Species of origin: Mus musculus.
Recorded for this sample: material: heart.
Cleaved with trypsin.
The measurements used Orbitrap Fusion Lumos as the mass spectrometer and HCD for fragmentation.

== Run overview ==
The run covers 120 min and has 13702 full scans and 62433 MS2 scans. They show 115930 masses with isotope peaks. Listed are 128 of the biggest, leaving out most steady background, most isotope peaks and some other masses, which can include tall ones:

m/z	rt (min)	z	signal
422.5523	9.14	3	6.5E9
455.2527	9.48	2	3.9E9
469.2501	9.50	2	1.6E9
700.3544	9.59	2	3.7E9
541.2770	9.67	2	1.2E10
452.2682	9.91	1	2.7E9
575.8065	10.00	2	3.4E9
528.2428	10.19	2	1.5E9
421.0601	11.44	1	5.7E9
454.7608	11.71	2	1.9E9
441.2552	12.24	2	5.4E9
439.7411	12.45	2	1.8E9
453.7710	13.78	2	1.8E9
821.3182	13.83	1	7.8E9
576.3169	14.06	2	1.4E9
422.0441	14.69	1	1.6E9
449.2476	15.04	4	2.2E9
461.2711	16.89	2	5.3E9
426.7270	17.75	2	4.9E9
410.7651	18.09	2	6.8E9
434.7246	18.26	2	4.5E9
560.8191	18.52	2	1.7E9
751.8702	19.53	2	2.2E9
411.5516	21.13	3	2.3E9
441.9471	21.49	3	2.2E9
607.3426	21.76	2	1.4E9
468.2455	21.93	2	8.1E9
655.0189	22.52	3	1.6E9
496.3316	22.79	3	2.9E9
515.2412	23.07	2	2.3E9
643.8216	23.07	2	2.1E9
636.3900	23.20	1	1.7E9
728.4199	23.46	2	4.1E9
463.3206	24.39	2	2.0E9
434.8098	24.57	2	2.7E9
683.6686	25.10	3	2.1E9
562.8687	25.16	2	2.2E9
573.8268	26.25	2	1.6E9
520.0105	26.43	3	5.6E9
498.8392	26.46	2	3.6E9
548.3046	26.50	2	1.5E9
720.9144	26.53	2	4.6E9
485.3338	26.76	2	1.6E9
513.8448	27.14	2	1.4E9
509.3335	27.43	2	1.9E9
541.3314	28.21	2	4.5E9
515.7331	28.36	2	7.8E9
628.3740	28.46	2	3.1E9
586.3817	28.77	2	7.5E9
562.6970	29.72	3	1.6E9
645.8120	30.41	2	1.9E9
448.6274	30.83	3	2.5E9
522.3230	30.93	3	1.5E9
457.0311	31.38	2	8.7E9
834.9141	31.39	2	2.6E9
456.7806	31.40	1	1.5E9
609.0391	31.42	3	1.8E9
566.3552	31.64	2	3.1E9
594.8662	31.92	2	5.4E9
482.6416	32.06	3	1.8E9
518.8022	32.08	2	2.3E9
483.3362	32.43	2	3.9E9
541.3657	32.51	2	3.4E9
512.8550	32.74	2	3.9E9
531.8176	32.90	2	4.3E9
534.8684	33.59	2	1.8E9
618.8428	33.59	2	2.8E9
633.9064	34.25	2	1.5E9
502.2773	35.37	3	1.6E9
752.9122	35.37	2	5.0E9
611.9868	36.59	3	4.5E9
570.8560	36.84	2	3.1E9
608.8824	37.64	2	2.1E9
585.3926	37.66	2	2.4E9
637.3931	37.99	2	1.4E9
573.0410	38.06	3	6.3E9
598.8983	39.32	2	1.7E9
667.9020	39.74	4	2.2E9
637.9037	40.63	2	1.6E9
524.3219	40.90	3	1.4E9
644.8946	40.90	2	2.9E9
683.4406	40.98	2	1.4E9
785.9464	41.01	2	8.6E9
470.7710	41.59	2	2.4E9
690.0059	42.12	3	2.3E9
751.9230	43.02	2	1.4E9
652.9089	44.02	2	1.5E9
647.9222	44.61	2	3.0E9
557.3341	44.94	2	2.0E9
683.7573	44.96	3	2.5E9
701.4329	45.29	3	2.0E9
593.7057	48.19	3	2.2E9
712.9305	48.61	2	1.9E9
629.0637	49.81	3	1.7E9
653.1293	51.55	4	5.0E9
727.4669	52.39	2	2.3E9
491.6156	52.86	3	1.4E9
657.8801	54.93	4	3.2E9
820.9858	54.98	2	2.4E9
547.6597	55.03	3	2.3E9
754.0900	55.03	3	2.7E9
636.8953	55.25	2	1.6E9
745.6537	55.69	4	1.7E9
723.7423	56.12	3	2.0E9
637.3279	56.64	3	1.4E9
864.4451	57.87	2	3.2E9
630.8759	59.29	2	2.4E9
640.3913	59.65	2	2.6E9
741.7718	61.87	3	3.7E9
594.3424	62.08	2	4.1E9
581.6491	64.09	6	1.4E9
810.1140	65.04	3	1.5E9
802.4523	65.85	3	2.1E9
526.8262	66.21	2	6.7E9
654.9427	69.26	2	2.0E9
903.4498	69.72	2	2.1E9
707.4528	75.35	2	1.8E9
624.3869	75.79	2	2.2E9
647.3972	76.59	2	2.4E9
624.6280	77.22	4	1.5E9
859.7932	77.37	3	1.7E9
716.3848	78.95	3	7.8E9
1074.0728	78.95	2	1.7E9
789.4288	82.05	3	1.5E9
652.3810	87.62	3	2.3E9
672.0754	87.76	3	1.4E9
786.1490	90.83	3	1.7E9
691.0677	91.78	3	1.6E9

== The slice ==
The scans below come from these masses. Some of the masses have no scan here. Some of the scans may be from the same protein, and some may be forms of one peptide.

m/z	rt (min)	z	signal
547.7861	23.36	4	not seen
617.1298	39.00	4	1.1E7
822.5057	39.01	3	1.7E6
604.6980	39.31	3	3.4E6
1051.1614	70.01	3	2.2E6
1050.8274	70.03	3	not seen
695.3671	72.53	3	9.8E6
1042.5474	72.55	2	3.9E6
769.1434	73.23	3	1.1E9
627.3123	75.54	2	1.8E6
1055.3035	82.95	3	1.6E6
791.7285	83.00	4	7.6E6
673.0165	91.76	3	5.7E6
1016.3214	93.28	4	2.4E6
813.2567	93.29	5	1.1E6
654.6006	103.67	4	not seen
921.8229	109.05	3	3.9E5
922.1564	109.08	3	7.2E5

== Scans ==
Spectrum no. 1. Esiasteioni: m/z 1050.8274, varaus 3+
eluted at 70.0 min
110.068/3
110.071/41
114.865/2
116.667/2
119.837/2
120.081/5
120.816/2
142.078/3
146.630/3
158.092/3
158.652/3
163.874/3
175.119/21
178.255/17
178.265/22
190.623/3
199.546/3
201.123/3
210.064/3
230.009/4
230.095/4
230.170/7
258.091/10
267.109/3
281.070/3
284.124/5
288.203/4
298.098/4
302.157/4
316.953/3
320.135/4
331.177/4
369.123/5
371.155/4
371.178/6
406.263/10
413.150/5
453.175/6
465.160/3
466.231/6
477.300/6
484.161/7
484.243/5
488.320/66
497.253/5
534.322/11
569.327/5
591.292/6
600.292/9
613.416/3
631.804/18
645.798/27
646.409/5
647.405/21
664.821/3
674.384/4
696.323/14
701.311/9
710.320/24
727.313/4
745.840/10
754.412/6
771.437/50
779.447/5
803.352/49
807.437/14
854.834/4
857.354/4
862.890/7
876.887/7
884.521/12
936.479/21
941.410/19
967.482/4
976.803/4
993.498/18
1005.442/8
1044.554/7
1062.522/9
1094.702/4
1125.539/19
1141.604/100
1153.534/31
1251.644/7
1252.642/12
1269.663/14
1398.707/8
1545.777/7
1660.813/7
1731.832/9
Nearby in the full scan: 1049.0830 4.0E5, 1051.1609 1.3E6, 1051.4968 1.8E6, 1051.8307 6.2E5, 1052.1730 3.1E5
Candidate: [+304.2071]-TAGLC[+57.0215]EGC[+57.0215]HEADFEQPC[+57.0215]LPADSLLR (secure)
Fragment matches: 110.071 (immonium H), 120.081 (immonium F), 158.092 (y1-NH3), 175.119 (y1), 201.123 (int SL), 230.095 (int PC[+57.0215]-CO), 258.091 (int PC[+57.0215]), 267.109 (int HE), 284.124 (int PAD), 288.203 (y2), 298.098 (int C[+57.0215]H), 371.155 (int PADS), 371.178 (int PC[+57.0215]L), 406.263 (b1), 453.175 (int HEAD), 477.300 (b2), 484.161 (int EGC[+57.0215]H), 484.243 (int PADSL), 488.320 (y4), 534.322 (b3), 645.798 (b9^2), 647.405 (b4), 674.384 (y6), 701.311 (b10-H2O^2), 710.320 (b10^2), 745.840 (b11^2), 754.412 (y7-NH3), 771.437 (y7), 779.447 (a5), 803.352 (b12^2), 807.437 (b5), 876.887 (b13^2), 884.521 (y8), 936.479 (b6), 941.410 (b14^2), 993.498 (b7), 1005.442 (b15^2), 1044.554 (y9), 1125.539 (a8), 1141.604 (y10), 1153.534 (b8), 1251.644 (y11-H2O), 1252.642 (y11-NH3), 1269.663 (y11), 1398.707 (y12), 1545.777 (y13), 1660.813 (y14), 1731.832 (y15)

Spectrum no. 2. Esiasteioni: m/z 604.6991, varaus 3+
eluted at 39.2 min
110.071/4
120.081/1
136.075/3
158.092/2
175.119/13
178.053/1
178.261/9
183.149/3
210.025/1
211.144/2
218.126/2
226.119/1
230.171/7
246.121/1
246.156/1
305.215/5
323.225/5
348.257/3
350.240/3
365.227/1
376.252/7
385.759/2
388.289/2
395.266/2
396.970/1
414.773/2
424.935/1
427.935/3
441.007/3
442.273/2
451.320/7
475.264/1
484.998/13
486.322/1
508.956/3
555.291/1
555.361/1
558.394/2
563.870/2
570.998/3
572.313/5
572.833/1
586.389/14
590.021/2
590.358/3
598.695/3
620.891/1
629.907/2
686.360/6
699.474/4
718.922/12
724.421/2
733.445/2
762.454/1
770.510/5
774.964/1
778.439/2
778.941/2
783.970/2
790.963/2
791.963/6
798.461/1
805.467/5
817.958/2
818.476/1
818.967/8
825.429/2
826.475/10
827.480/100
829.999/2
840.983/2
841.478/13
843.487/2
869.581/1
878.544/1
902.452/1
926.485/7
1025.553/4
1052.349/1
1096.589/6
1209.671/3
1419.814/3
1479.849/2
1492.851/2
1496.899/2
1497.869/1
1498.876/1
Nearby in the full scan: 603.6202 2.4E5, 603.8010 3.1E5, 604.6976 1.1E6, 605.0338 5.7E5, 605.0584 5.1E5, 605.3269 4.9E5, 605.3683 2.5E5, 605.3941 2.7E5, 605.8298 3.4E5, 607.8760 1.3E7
Candidate: [+304.2071]-APIIAVTRNPQTAR (secure)
Fragment matches: 158.092 (y1-NH3), 175.119 (y1), 246.156 (y2), 305.215 (intact tag), 348.257 (a1), 376.252 (b1), 395.266 (int PIIA), 475.264 (y4), 555.291 (y5-NH3), 558.394 (a3), 563.870 (b8^2), 572.313 (y5), 586.389 (b3), 598.695 (prec-H2O^3), 620.891 (b9^2), 686.360 (y6), 699.474 (b4), 718.922 (y13^2), 733.445 (b11^2), 770.510 (b5), 774.964 (b12-H2O^2), 783.970 (b12^2), 825.429 (y7-NH3), 869.581 (b6), 926.485 (y8-NH3), 1025.553 (y9-NH3), 1096.589 (y10-NH3), 1209.671 (y11-NH3), 1419.814 (y13-NH3)

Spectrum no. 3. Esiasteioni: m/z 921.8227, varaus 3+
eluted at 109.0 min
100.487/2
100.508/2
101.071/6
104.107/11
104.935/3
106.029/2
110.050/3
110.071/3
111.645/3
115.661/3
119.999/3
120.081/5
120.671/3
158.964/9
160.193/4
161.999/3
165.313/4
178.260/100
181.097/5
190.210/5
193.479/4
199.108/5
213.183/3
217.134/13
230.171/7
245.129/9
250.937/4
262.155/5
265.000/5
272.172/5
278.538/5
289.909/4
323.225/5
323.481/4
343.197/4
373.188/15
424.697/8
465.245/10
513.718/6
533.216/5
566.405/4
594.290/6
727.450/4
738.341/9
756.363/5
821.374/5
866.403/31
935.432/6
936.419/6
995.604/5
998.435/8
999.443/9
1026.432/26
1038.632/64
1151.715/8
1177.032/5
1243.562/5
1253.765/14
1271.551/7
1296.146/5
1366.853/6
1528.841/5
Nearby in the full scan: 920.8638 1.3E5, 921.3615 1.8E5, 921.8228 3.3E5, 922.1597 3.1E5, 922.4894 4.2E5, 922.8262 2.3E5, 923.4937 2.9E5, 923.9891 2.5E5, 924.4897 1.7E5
Candidate: [+304.2071]-C[+57.0215]EGSQC[+57.0215]PFQLTLPTLTIQLPR (probable)
Fragment matches: 101.071 (immonium Q), 120.081 (immonium F), 272.172 (y2), 343.197 (int QLT), 373.188 (int PFQ), 465.245 (b1), 533.216 (int QC[+57.0215]PF), 594.290 (b2), 727.450 (y6), 738.341 (b4), 866.403 (b5), 998.435 (a6), 999.443 (a6+i), 1026.432 (b6), 1038.632 (y9), 1151.715 (y10)

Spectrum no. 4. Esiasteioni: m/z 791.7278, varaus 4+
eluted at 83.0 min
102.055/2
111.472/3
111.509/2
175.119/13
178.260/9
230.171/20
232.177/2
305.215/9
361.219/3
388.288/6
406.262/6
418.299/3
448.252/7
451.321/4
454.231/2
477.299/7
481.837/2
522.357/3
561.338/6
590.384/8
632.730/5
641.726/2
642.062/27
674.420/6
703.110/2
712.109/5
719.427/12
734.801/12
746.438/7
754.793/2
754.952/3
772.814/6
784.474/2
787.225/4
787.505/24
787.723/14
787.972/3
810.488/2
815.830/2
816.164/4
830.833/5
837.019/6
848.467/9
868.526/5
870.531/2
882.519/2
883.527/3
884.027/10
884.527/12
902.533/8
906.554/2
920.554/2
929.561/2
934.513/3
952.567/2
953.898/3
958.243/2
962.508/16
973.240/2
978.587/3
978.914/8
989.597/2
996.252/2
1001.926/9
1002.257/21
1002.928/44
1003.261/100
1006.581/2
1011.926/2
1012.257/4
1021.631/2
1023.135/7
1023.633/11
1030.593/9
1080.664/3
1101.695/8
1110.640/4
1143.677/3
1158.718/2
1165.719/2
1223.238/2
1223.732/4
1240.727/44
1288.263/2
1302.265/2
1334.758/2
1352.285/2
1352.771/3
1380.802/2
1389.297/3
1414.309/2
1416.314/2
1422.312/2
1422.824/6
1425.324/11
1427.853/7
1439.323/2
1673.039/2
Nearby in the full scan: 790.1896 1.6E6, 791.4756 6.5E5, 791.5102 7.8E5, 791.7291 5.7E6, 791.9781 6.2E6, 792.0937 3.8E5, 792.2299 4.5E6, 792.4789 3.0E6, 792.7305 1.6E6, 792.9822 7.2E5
Candidate: [+304.2071]-TALEENPK[+304.2071]K[+304.2071]PIQDLLLSSVR (secure)
Fragment matches: 102.055 (immonium E), 175.119 (y1), 305.215 (intact tag), 361.219 (y3), 406.262 (b1), 448.252 (y4), 454.231 (int PIQD), 477.299 (b2), 561.338 (y5), 590.384 (b3), 642.062 (b9^3), 674.420 (y6), 712.109 (b11^3), 719.427 (b4), 734.801 (y14^3), 746.438 (b8^2), 754.793 (b12^3), 772.814 (y15^3), 787.225 (prec-H2O^4), 787.505 (y7), 815.830 (y16^3), 816.164 (y16^3+i), 830.833 (b14^3), 837.019 (y12^2), 848.467 (b5), 868.526 (b15^3), 884.527 (y8-H2O), 902.533 (y8), 934.513 (a6), 962.508 (b6), 1030.593 (y9), 1101.695 (y14^2), 1143.677 (y10), 1158.718 (y15^2), 1223.238 (y16^2), 1223.732 (y16^2+i), 1240.727 (y11), 1673.039 (y12)

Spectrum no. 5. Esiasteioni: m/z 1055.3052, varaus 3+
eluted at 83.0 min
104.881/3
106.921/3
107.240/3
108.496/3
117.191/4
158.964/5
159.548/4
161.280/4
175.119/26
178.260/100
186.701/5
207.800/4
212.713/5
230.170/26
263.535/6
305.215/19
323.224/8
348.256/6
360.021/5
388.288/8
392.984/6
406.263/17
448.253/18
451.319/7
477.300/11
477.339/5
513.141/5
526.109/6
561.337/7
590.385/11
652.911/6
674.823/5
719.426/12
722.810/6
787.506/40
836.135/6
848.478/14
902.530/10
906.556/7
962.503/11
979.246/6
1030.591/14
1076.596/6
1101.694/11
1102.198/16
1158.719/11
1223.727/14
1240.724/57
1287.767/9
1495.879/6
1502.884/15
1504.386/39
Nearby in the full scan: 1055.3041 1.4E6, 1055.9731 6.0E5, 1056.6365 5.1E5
The same neutral mass as scan 4, at another charge and at about the same time. Recurring here: that scan's y4, y5, y7, y8, y9, y11, y14^2 and y15^2.
Candidate: [+304.2071]-TALEENPK[+304.2071]K[+304.2071]PIQDLLLSSVR (secure)
Fragment matches: 175.119 (y1), 305.215 (intact tag), 406.263 (b1), 448.253 (y4), 477.300 (b2), 561.337 (y5), 590.385 (b3), 719.426 (b4), 787.506 (y7), 848.478 (b5), 902.530 (y8), 962.503 (b6), 1030.591 (y9), 1101.694 (y14^2), 1102.198 (y14^2+i), 1158.719 (y15^2), 1240.724 (y11), 1287.767 (y17^2)

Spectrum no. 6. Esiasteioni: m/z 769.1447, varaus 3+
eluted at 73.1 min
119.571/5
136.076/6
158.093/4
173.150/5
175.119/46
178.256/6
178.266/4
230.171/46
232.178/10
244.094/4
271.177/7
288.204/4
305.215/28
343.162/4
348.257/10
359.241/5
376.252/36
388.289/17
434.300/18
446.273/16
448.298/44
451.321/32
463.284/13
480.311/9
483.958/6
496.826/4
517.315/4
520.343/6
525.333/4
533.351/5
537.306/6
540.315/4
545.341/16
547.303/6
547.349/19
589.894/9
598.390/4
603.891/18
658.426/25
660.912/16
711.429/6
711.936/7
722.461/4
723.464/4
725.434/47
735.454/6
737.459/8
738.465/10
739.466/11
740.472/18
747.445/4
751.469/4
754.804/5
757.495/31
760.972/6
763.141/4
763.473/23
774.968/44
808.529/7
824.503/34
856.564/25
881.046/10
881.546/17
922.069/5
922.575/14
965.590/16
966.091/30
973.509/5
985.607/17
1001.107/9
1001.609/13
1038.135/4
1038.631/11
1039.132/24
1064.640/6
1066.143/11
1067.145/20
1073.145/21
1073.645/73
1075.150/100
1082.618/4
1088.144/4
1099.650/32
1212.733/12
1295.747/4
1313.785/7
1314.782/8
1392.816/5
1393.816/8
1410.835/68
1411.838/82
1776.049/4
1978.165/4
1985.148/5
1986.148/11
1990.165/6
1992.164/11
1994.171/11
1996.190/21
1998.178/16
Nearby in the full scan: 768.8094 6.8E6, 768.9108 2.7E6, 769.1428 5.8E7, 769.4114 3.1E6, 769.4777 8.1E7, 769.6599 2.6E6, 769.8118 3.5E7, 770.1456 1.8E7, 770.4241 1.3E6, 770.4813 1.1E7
Candidate: no reliable match

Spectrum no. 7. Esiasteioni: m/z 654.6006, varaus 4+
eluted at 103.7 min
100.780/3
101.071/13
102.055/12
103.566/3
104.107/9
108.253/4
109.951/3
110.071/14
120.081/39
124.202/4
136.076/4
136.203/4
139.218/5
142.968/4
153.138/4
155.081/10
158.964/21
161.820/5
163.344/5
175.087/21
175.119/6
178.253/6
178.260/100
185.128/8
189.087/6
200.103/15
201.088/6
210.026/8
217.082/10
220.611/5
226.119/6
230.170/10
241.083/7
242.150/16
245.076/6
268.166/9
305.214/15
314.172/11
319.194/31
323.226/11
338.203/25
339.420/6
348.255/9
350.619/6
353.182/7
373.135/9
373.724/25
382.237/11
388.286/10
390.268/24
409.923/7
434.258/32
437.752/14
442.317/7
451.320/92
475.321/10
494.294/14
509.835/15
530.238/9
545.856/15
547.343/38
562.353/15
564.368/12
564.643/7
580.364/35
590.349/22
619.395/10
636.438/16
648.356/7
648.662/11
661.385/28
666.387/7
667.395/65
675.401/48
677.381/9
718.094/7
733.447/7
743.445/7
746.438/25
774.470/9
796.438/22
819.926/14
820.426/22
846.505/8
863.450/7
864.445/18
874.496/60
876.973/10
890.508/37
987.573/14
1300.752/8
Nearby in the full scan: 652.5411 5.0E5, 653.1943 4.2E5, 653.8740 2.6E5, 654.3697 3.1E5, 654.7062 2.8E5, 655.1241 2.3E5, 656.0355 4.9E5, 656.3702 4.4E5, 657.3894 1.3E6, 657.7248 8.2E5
Candidate: [+304.2071]-ELQAQIAELQEDFESEK[+304.2071] (secure)
Fragment matches: 101.071 (immonium Q), 102.055 (immonium E), 120.081 (immonium F), 305.214 (intact tag), 314.172 (int IAE), 373.135 (int QED), 434.258 (b1), 451.320 (y1), 547.343 (b2), 562.353 (y2-H2O), 580.364 (y2), 667.395 (y3), 675.401 (b3), 746.438 (b4), 796.438 (y4), 846.505 (a5), 874.496 (b5), 987.573 (b6), 1300.752 (b9)

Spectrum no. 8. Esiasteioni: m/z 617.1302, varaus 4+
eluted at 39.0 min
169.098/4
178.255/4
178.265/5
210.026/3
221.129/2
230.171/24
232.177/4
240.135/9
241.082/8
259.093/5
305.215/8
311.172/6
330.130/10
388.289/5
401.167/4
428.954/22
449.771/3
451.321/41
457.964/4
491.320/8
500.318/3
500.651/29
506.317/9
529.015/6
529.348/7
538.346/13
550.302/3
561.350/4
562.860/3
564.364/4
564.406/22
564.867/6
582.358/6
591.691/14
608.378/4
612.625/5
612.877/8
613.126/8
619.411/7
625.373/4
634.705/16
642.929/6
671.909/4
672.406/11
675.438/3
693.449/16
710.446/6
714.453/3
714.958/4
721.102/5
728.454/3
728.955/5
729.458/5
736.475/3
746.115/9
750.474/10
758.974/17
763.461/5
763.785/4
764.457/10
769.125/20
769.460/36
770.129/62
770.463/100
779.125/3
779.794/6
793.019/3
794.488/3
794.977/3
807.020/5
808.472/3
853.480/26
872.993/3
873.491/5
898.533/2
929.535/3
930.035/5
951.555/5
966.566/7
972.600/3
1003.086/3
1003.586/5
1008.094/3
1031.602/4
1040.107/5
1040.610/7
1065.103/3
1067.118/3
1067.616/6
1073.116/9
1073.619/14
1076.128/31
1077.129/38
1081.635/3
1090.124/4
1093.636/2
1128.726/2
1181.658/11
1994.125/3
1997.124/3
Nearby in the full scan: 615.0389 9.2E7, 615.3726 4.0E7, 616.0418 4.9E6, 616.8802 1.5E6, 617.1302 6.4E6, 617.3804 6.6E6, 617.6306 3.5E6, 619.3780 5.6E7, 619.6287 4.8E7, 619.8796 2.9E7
Candidate: [+304.2071]-K[+304.2071]K[+304.2071]DSQIC[+57.0215]ELK[+304.2071] (secure)
Fragment matches: 305.215 (intact tag), 428.954 (b3^3), 451.321 (y1), 457.964 (b4^3), 500.651 (b5^3), 538.346 (b6^3), 564.406 (y2), 591.691 (b7^3), 612.625 (prec-H2O^4), 612.877 (prec-NH3^4), 613.126 (prec-NH3^4+i), 634.705 (b8^3), 642.929 (b3^2), 672.406 (b9^3), 675.438 (y3-H2O), 693.449 (y3), 750.474 (b5^2), 807.020 (b6^2), 853.480 (y4), 951.555 (b8^2), 966.566 (y5), 1008.094 (b9^2), 1181.658 (y7)

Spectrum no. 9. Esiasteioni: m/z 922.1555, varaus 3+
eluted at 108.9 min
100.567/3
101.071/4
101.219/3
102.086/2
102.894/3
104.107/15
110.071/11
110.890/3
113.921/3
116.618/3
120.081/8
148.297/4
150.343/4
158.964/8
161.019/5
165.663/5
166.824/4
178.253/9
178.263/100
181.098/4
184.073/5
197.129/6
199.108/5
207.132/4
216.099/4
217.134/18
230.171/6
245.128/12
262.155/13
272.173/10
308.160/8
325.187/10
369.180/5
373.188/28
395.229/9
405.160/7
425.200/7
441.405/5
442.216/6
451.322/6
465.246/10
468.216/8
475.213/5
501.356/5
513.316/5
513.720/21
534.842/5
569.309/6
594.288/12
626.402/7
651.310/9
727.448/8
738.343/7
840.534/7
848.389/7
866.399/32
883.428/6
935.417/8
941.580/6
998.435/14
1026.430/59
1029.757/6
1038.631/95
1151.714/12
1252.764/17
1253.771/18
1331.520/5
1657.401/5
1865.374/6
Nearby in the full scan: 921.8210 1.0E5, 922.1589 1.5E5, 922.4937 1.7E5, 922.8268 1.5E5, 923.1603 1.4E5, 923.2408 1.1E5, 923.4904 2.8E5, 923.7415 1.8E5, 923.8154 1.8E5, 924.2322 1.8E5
Candidate: [+304.2071]-C[+57.0215]EGSQC[+57.0215]PFQLTLPTLTIQLPR as its M+1 isotope (probable)
Fragment matches: 101.071 (immonium Q), 120.081 (immonium F), 272.173 (y2), 373.188 (int PFQ), 405.160 (int C[+57.0215]PF), 465.246 (b1), 513.316 (y4), 594.288 (b2), 626.402 (y5), 651.310 (b3), 727.448 (y6), 738.343 (b4), 840.534 (y7), 848.389 (b5-H2O), 866.399 (b5), 941.580 (y8), 998.435 (a6), 1026.430 (b6), 1038.631 (y9), 1151.714 (y10), 1252.764 (y11), 1253.771 (y11+i)

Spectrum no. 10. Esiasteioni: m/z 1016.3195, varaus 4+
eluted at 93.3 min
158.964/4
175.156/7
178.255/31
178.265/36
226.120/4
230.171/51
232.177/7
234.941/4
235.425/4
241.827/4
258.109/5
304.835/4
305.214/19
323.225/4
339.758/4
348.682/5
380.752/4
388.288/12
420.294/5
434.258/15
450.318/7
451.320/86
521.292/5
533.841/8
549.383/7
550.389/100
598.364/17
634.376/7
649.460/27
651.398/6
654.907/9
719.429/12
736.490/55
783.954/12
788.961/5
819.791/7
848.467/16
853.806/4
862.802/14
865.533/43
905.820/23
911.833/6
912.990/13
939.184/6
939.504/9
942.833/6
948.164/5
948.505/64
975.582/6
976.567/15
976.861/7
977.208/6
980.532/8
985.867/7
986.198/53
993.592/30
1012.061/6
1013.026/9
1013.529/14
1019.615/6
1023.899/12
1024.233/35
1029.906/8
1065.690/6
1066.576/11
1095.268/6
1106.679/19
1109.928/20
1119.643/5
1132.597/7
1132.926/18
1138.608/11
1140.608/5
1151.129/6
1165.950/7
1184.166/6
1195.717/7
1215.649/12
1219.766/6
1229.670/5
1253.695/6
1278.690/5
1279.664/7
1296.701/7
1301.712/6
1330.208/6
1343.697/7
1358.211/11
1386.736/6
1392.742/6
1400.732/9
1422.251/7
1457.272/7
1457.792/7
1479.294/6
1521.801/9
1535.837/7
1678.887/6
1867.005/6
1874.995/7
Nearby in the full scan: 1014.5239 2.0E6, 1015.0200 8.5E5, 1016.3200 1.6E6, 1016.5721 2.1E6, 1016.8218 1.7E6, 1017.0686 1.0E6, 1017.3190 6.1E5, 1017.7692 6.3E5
Candidate: [+304.2071]-ESLK[+304.2071]ELEEEEAEK[+304.2071]EEQLLQQ[+0.9840]SVVK[+304.2071] (secure)
Fragment matches: 258.109 (int EQ), 305.214 (intact tag), 434.258 (b1), 451.320 (y1), 521.292 (b2), 533.841 (b4^2), 550.389 (y2), 598.364 (b5^2), 634.376 (b3), 649.460 (y3), 654.907 (b6^2), 719.429 (b7^2), 736.490 (y4), 783.954 (b8^2), 819.791 (b13^3), 848.467 (b9^2), 862.802 (b14^3), 865.533 (y5), 905.820 (b15^3), 912.990 (b10^2), 939.504 (b11-H2O^2), 948.505 (b11^2), 975.582 (y6-H2O), 976.567 (y6-NH3), 986.198 (b17^3), 993.592 (y6), 1012.061 (prec-NH3^4), 1013.026 (b12^2), 1013.529 (b12^2+i), 1019.615 (y12^2), 1023.899 (b18^3), 1024.233 (b18^3+i), 1066.576 (b19^3), 1106.679 (y7), 1119.643 (y14^2), 1138.608 (b21^3), 1184.166 (y15^2), 1195.717 (b5), 1219.766 (y8), 1358.211 (b15^2), 1422.251 (b16^2), 1678.887 (b9-NH3)

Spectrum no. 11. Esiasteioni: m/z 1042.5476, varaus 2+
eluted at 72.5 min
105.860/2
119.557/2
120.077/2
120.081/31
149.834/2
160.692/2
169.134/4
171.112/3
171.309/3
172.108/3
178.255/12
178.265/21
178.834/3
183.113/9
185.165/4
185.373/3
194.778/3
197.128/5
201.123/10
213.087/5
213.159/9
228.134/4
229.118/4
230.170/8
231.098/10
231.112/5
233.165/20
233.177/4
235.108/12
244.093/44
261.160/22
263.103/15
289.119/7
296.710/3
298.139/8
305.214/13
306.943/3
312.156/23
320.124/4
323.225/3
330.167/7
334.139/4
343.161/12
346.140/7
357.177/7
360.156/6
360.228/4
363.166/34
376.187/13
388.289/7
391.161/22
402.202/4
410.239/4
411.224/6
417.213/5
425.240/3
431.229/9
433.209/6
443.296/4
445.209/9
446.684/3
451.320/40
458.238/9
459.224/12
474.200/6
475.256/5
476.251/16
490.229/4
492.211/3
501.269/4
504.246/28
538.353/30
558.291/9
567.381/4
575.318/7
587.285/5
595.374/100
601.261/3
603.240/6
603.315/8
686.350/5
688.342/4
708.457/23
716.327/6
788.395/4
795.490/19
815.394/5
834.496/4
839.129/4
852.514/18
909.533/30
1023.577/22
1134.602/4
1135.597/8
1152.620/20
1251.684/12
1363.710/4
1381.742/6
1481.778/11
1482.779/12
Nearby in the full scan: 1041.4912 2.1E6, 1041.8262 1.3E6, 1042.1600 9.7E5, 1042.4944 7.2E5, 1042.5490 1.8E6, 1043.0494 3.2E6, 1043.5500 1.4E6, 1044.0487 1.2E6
Candidate: GADFLVTEVENGGSLGSK[+304.2071] (secure)
Fragment matches: 120.081 (immonium F), 171.112 (int LG), 183.113 (int VT-H2O), 185.165 (int LV-CO), 201.123 (int VT), 213.087 (int TE-H2O), 213.159 (int LV), 229.118 (int EV), 231.098 (int TE), 233.165 (int FL-CO), 235.108 (int DF-CO), 244.093 (b3), 261.160 (int FL), 263.103 (int DF), 305.214 (intact tag), 312.156 (int VTE-H2O), 330.167 (int VTE), 334.139 (int ADF), 343.161 (int VEN), 360.228 (int FLV), 363.166 (a4), 376.187 (int DFL), 391.161 (b4), 451.320 (y1), 475.256 (int DFLV), 476.251 (a5), 504.246 (b5), 538.353 (y2), 575.318 (a6), 595.374 (y3), 603.315 (b6), 686.350 (b7-H2O), 708.457 (y4), 795.490 (y5), 815.394 (b8-H2O), 834.496 (y6-H2O), 852.514 (y6), 909.533 (y7), 1023.577 (y8), 1134.602 (y9-H2O), 1135.597 (y9-NH3), 1152.620 (y9), 1251.684 (y10), 1363.710 (y11-NH3), 1481.778 (y12), 1482.779 (y12+i)

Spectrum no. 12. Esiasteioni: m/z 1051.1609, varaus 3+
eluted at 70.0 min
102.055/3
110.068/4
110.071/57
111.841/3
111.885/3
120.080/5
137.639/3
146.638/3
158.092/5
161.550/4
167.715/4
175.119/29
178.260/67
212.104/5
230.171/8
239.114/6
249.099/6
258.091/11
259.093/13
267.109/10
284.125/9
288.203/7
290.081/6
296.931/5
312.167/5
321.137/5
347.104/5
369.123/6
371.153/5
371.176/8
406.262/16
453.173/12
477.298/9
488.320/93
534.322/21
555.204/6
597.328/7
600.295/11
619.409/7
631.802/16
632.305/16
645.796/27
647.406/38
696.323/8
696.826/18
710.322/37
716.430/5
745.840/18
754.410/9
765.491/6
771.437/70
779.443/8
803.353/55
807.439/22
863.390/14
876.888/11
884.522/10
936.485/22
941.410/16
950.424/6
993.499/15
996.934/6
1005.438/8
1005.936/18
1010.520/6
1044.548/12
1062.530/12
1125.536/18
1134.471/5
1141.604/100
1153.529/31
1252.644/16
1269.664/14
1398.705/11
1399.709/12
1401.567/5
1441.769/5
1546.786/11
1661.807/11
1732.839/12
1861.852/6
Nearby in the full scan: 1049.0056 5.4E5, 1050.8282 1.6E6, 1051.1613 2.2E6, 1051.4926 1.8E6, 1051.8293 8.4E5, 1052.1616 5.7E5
Candidate: [+304.2071]-TAGLC[+57.0215]EGC[+57.0215]HEADFEQPC[+57.0215]LPADSLLR as its M+1 isotope (probable)
Fragment matches: 102.055 (immonium E), 110.071 (immonium H), 120.080 (immonium F), 158.092 (y1-NH3), 175.119 (y1), 239.114 (int HE-CO), 249.099 (int HE-H2O), 258.091 (int PC[+57.0215]), 267.109 (int HE), 284.125 (int PAD), 288.203 (y2), 290.081 (int C[+57.0215]E), 347.104 (int C[+57.0215]EG), 371.176 (int PC[+57.0215]L), 406.262 (b1), 453.173 (int HEAD), 477.298 (b2), 488.320 (y4), 534.322 (b3), 597.328 (int PADSLL), 619.409 (a4), 645.796 (b9^2), 647.406 (b4), 710.322 (b10^2), 745.840 (b11^2), 754.410 (y7-NH3), 771.437 (y7), 779.443 (a5), 803.353 (b12^2), 807.439 (b5), 876.888 (b13^2), 884.522 (y8), 936.485 (b6), 941.410 (b14^2), 993.499 (b7), 996.934 (b15-NH3^2), 1005.438 (b15^2), 1005.936 (b15^2+i), 1044.548 (y9), 1125.536 (a8), 1141.604 (y10), 1153.529 (b8), 1252.644 (y11-NH3), 1269.664 (y11), 1398.705 (y12), 1399.709 (y12+i)

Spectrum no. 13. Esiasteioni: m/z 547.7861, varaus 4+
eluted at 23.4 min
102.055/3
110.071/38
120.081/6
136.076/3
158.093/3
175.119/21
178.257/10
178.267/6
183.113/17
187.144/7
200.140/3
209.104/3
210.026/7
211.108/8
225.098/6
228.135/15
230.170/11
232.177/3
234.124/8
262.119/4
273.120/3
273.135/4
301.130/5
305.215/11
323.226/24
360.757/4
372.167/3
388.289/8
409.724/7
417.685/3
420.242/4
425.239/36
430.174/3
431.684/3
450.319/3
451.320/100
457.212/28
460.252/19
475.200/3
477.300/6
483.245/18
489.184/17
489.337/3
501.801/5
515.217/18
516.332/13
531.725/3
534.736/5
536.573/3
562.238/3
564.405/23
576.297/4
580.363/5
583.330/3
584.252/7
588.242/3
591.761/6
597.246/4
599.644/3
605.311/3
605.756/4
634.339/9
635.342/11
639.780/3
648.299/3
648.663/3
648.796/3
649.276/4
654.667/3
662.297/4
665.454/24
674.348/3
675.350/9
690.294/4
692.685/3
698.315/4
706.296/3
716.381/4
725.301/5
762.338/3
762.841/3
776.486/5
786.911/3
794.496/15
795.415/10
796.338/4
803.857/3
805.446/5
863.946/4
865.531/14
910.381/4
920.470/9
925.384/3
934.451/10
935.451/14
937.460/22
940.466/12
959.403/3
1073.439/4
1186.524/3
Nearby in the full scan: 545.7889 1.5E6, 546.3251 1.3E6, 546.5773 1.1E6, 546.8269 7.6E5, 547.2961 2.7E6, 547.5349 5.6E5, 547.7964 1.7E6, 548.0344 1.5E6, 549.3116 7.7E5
Candidate: LNFSHGTHEYHAETIK[+304.2071] (secure)
Fragment matches: 102.055 (immonium E), 110.071 (immonium H), 120.081 (immonium F), 136.076 (immonium Y), 200.140 (a2), 211.108 (b2-NH3), 228.135 (b2), 305.215 (intact tag), 372.167 (int FSH), 430.174 (int HEY), 451.320 (y1), 501.801 (y6^2), 564.405 (y2), 576.297 (y12^3), 583.330 (y7^2), 605.311 (y13^3), 662.297 (b11^2), 665.454 (y3), 716.381 (y9^2), 762.338 (b13^2), 762.841 (b13^2+i), 776.486 (y4-H2O), 794.496 (y4), 795.415 (y11^2), 803.857 (b14-H2O^2), 863.946 (y12^2), 865.531 (y5), 1186.524 (b10)

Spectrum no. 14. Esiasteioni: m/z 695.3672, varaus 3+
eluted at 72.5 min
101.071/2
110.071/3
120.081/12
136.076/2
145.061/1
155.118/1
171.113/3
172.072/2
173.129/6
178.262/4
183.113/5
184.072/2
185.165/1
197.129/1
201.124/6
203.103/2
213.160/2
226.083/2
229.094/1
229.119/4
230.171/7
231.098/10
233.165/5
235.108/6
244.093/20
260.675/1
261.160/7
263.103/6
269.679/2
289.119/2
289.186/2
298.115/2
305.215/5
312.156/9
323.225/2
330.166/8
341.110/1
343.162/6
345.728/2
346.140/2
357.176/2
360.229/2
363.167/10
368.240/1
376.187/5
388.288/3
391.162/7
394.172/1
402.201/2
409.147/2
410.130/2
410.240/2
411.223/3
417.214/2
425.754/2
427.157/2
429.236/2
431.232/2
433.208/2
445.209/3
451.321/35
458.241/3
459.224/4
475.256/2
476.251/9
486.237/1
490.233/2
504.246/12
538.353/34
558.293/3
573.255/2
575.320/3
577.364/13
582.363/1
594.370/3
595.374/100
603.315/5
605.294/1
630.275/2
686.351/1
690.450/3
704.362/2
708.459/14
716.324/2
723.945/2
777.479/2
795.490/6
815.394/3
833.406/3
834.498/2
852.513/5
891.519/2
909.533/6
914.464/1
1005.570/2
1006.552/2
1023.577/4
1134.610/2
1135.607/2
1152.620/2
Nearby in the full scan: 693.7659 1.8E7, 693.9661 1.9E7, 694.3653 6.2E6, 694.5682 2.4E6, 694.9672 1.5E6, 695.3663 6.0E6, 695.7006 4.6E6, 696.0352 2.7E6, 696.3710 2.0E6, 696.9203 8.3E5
The same neutral mass as scan 11, at another charge and at about the same time. The peaks in common include scan 11's y2, y3, y4, y5, y6, y7, y8 and y9.
Candidate: GADFLVTEVENGGSLGSK[+304.2071] (secure)
Fragment matches: 101.071 (a2), 120.081 (immonium F), 145.061 (int GS), 171.113 (int LG), 172.072 (int NG), 173.129 (int VT-CO), 183.113 (int VT-H2O), 185.165 (int LV-CO), 201.124 (int VT), 203.103 (int TE-CO), 213.160 (int LV), 226.083 (b3-H2O), 229.094 (int NGG), 229.119 (int EV), 231.098 (int TE), 233.165 (int FL-CO), 235.108 (int DF-CO), 244.093 (b3), 260.675 (y2-H2O^2), 261.160 (int FL), 263.103 (int DF), 269.679 (y2^2), 289.186 (y3-H2O^2), 305.215 (intact tag), 312.156 (int VTE-H2O), 330.166 (int VTE), 343.162 (int VEN), 345.728 (y4-H2O^2), 360.229 (int FLV), 363.167 (a4), 376.187 (int DFL), 391.162 (b4), 429.236 (int VTEV), 451.321 (y1), 475.256 (int DFLV), 476.251 (a5), 486.237 (b5-H2O), 504.246 (b5), 538.353 (y2), 575.320 (a6), 577.364 (y3-H2O), 595.374 (y3), 603.315 (b6), 686.351 (b7-H2O), 690.450 (y4-H2O), 704.362 (b7), 708.459 (y4), 777.479 (y5-H2O), 795.490 (y5), 815.394 (b8-H2O), 833.406 (b8), 834.498 (y6-H2O), 852.513 (y6), 891.519 (y7-H2O), 909.533 (y7), 914.464 (b9-H2O), 1005.570 (y8-H2O), 1006.552 (y8-NH3), 1023.577 (y8), 1134.610 (y9-H2O), 1135.607 (y9-H2O+i), 1152.620 (y9)

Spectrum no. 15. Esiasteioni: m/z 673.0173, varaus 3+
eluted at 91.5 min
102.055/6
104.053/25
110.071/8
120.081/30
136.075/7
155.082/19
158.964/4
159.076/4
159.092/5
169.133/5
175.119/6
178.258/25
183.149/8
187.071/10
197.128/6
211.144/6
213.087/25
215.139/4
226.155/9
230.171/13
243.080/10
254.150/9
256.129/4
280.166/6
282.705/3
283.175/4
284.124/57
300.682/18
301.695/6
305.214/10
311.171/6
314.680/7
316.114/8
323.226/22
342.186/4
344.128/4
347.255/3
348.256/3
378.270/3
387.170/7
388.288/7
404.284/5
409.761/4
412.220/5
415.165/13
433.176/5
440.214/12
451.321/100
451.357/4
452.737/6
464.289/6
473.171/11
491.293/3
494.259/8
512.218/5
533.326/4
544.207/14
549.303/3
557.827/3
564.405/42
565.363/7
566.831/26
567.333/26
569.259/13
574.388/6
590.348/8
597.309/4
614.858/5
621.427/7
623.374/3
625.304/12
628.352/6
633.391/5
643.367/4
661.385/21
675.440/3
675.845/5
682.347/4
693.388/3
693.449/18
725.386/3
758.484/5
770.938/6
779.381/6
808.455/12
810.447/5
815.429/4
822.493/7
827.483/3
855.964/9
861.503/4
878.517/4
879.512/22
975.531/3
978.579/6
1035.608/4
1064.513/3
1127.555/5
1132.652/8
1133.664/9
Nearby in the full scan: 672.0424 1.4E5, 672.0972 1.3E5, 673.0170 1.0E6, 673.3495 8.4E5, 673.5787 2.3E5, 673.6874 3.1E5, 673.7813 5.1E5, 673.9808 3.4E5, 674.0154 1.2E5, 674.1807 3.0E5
Candidate: [+42.0106]-SMPDAMPLPGVGEELK[+304.2071] (secure)
Fragment matches: 102.055 (a1), 104.053 (immonium M), 243.080 (b2-H2O), 254.150 (int PGV), 282.705 (y2^2), 284.124 (int PDA), 305.214 (intact tag), 311.171 (int PGVG), 316.114 (int GEE), 342.186 (int MPL), 344.128 (int MPD), 415.165 (int MPDA), 440.214 (int PGVGE), 451.321 (y1), 464.289 (int PLPGV), 473.171 (b4), 512.218 (int PDAMP), 544.207 (b5), 557.827 (y8-H2O^2), 564.405 (y2), 566.831 (y8^2), 567.333 (y8^2+i), 569.259 (int PGVGEE), 614.858 (y9-NH3^2), 623.374 (y9^2), 625.304 (int PDAMPL), 675.440 (y3-H2O), 693.449 (y3), 822.493 (y4), 861.503 (y5-H2O), 879.512 (y5), 978.579 (y6), 1035.608 (y7), 1132.652 (y8), 1133.664 (y8+i)

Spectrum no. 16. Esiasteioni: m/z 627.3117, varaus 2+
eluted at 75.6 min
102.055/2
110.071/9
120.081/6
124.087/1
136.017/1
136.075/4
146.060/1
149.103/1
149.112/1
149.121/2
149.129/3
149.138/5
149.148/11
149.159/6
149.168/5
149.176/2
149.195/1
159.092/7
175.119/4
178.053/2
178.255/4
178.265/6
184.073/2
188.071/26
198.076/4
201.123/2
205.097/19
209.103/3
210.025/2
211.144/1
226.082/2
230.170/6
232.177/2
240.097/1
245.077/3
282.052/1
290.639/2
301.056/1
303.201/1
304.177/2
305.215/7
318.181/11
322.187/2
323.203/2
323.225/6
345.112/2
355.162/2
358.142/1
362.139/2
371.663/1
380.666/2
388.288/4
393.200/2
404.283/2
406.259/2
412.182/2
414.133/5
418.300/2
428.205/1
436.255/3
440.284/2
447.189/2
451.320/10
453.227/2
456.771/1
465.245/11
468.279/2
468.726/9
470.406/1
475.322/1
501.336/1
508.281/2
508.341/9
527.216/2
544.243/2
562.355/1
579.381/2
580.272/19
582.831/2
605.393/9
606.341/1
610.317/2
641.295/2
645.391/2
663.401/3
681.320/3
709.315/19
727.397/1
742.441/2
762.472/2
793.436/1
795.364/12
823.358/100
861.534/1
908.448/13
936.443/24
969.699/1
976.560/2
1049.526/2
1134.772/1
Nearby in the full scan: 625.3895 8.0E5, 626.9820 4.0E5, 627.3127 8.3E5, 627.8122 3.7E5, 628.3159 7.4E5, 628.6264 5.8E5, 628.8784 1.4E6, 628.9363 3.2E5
Candidate: [+304.2071]-C[+57.0215]DENILW (secure)
Fragment matches: 102.055 (immonium E), 159.092 (immonium W), 205.097 (y1), 245.077 (int DE), 305.215 (intact tag), 318.181 (y2), 465.245 (b1), 580.272 (b2), 681.320 (a3), 709.315 (b3), 795.364 (a4), 823.358 (b4), 908.448 (a5), 936.443 (b5), 1049.526 (b6)

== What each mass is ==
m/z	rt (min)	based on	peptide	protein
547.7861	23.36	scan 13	LNFSHGTHEYHAETIK[+304.2071]	Pkm
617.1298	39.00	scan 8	[+304.2071]-K[+304.2071]K[+304.2071]DSQIC[+57.0215]ELK[+304.2071]	Manf
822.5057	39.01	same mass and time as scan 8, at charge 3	[+304.2071]-K[+304.2071]K[+304.2071]DSQIC[+57.0215]ELK[+304.2071]	Manf
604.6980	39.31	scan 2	[+304.2071]-APIIAVTRNPQTAR	Pkm
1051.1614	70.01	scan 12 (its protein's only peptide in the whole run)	[+304.2071]-TAGLC[+57.0215]EGC[+57.0215]HEADFEQPC[+57.0215]LPADSLLR as its M+1 isotope	Usp10 (rests on one peptide)
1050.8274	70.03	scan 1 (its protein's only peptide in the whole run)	[+304.2071]-TAGLC[+57.0215]EGC[+57.0215]HEADFEQPC[+57.0215]LPADSLLR	Usp10 (rests on one peptide)
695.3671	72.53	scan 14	GADFLVTEVENGGSLGSK[+304.2071]	Pkm
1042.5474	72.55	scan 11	GADFLVTEVENGGSLGSK[+304.2071]	Pkm
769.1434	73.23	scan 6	unassigned	-
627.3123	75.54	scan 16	[+304.2071]-C[+57.0215]DENILW	Pkm
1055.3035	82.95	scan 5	[+304.2071]-TALEENPK[+304.2071]K[+304.2071]PIQDLLLSSVR	Pdcl3
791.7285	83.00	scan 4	[+304.2071]-TALEENPK[+304.2071]K[+304.2071]PIQDLLLSSVR	Pdcl3
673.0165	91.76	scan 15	[+42.0106]-SMPDAMPLPGVGEELK[+304.2071]	Ahcyl1
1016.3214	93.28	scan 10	[+304.2071]-ESLK[+304.2071]ELEEEEAEK[+304.2071]EEQLLQQ[+0.9840]SVVK[+304.2071]	Pdcl3
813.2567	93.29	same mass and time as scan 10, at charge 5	[+304.2071]-ESLK[+304.2071]ELEEEEAEK[+304.2071]EEQLLQQ[+0.9840]SVVK[+304.2071]	Pdcl3
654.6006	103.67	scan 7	[+304.2071]-ELQAQIAELQEDFESEK[+304.2071]	Myh10
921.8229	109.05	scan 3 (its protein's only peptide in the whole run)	[+304.2071]-C[+57.0215]EGSQC[+57.0215]PFQLTLPTLTIQLPR	Fgl2 (rests on one peptide)
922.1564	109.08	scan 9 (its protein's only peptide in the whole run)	[+304.2071]-C[+57.0215]EGSQC[+57.0215]PFQLTLPTLTIQLPR as its M+1 isotope	Fgl2 (rests on one peptide)

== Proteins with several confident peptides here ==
- Scans 2, 11, 13, 14 and 16: 4 peptides of Pyruvate kinase PKM (Pkm, P52480). These scans cover residues 74-89, 152-158, 189-206 and 448-461 of its 531 residues.
- Scans 4, 5 and 10: 2 peptides of Phosducin-like protein 3 (Pdcl3, Q8BVF2). These scans cover residues 24-47 and 207-226 of its 240 residues.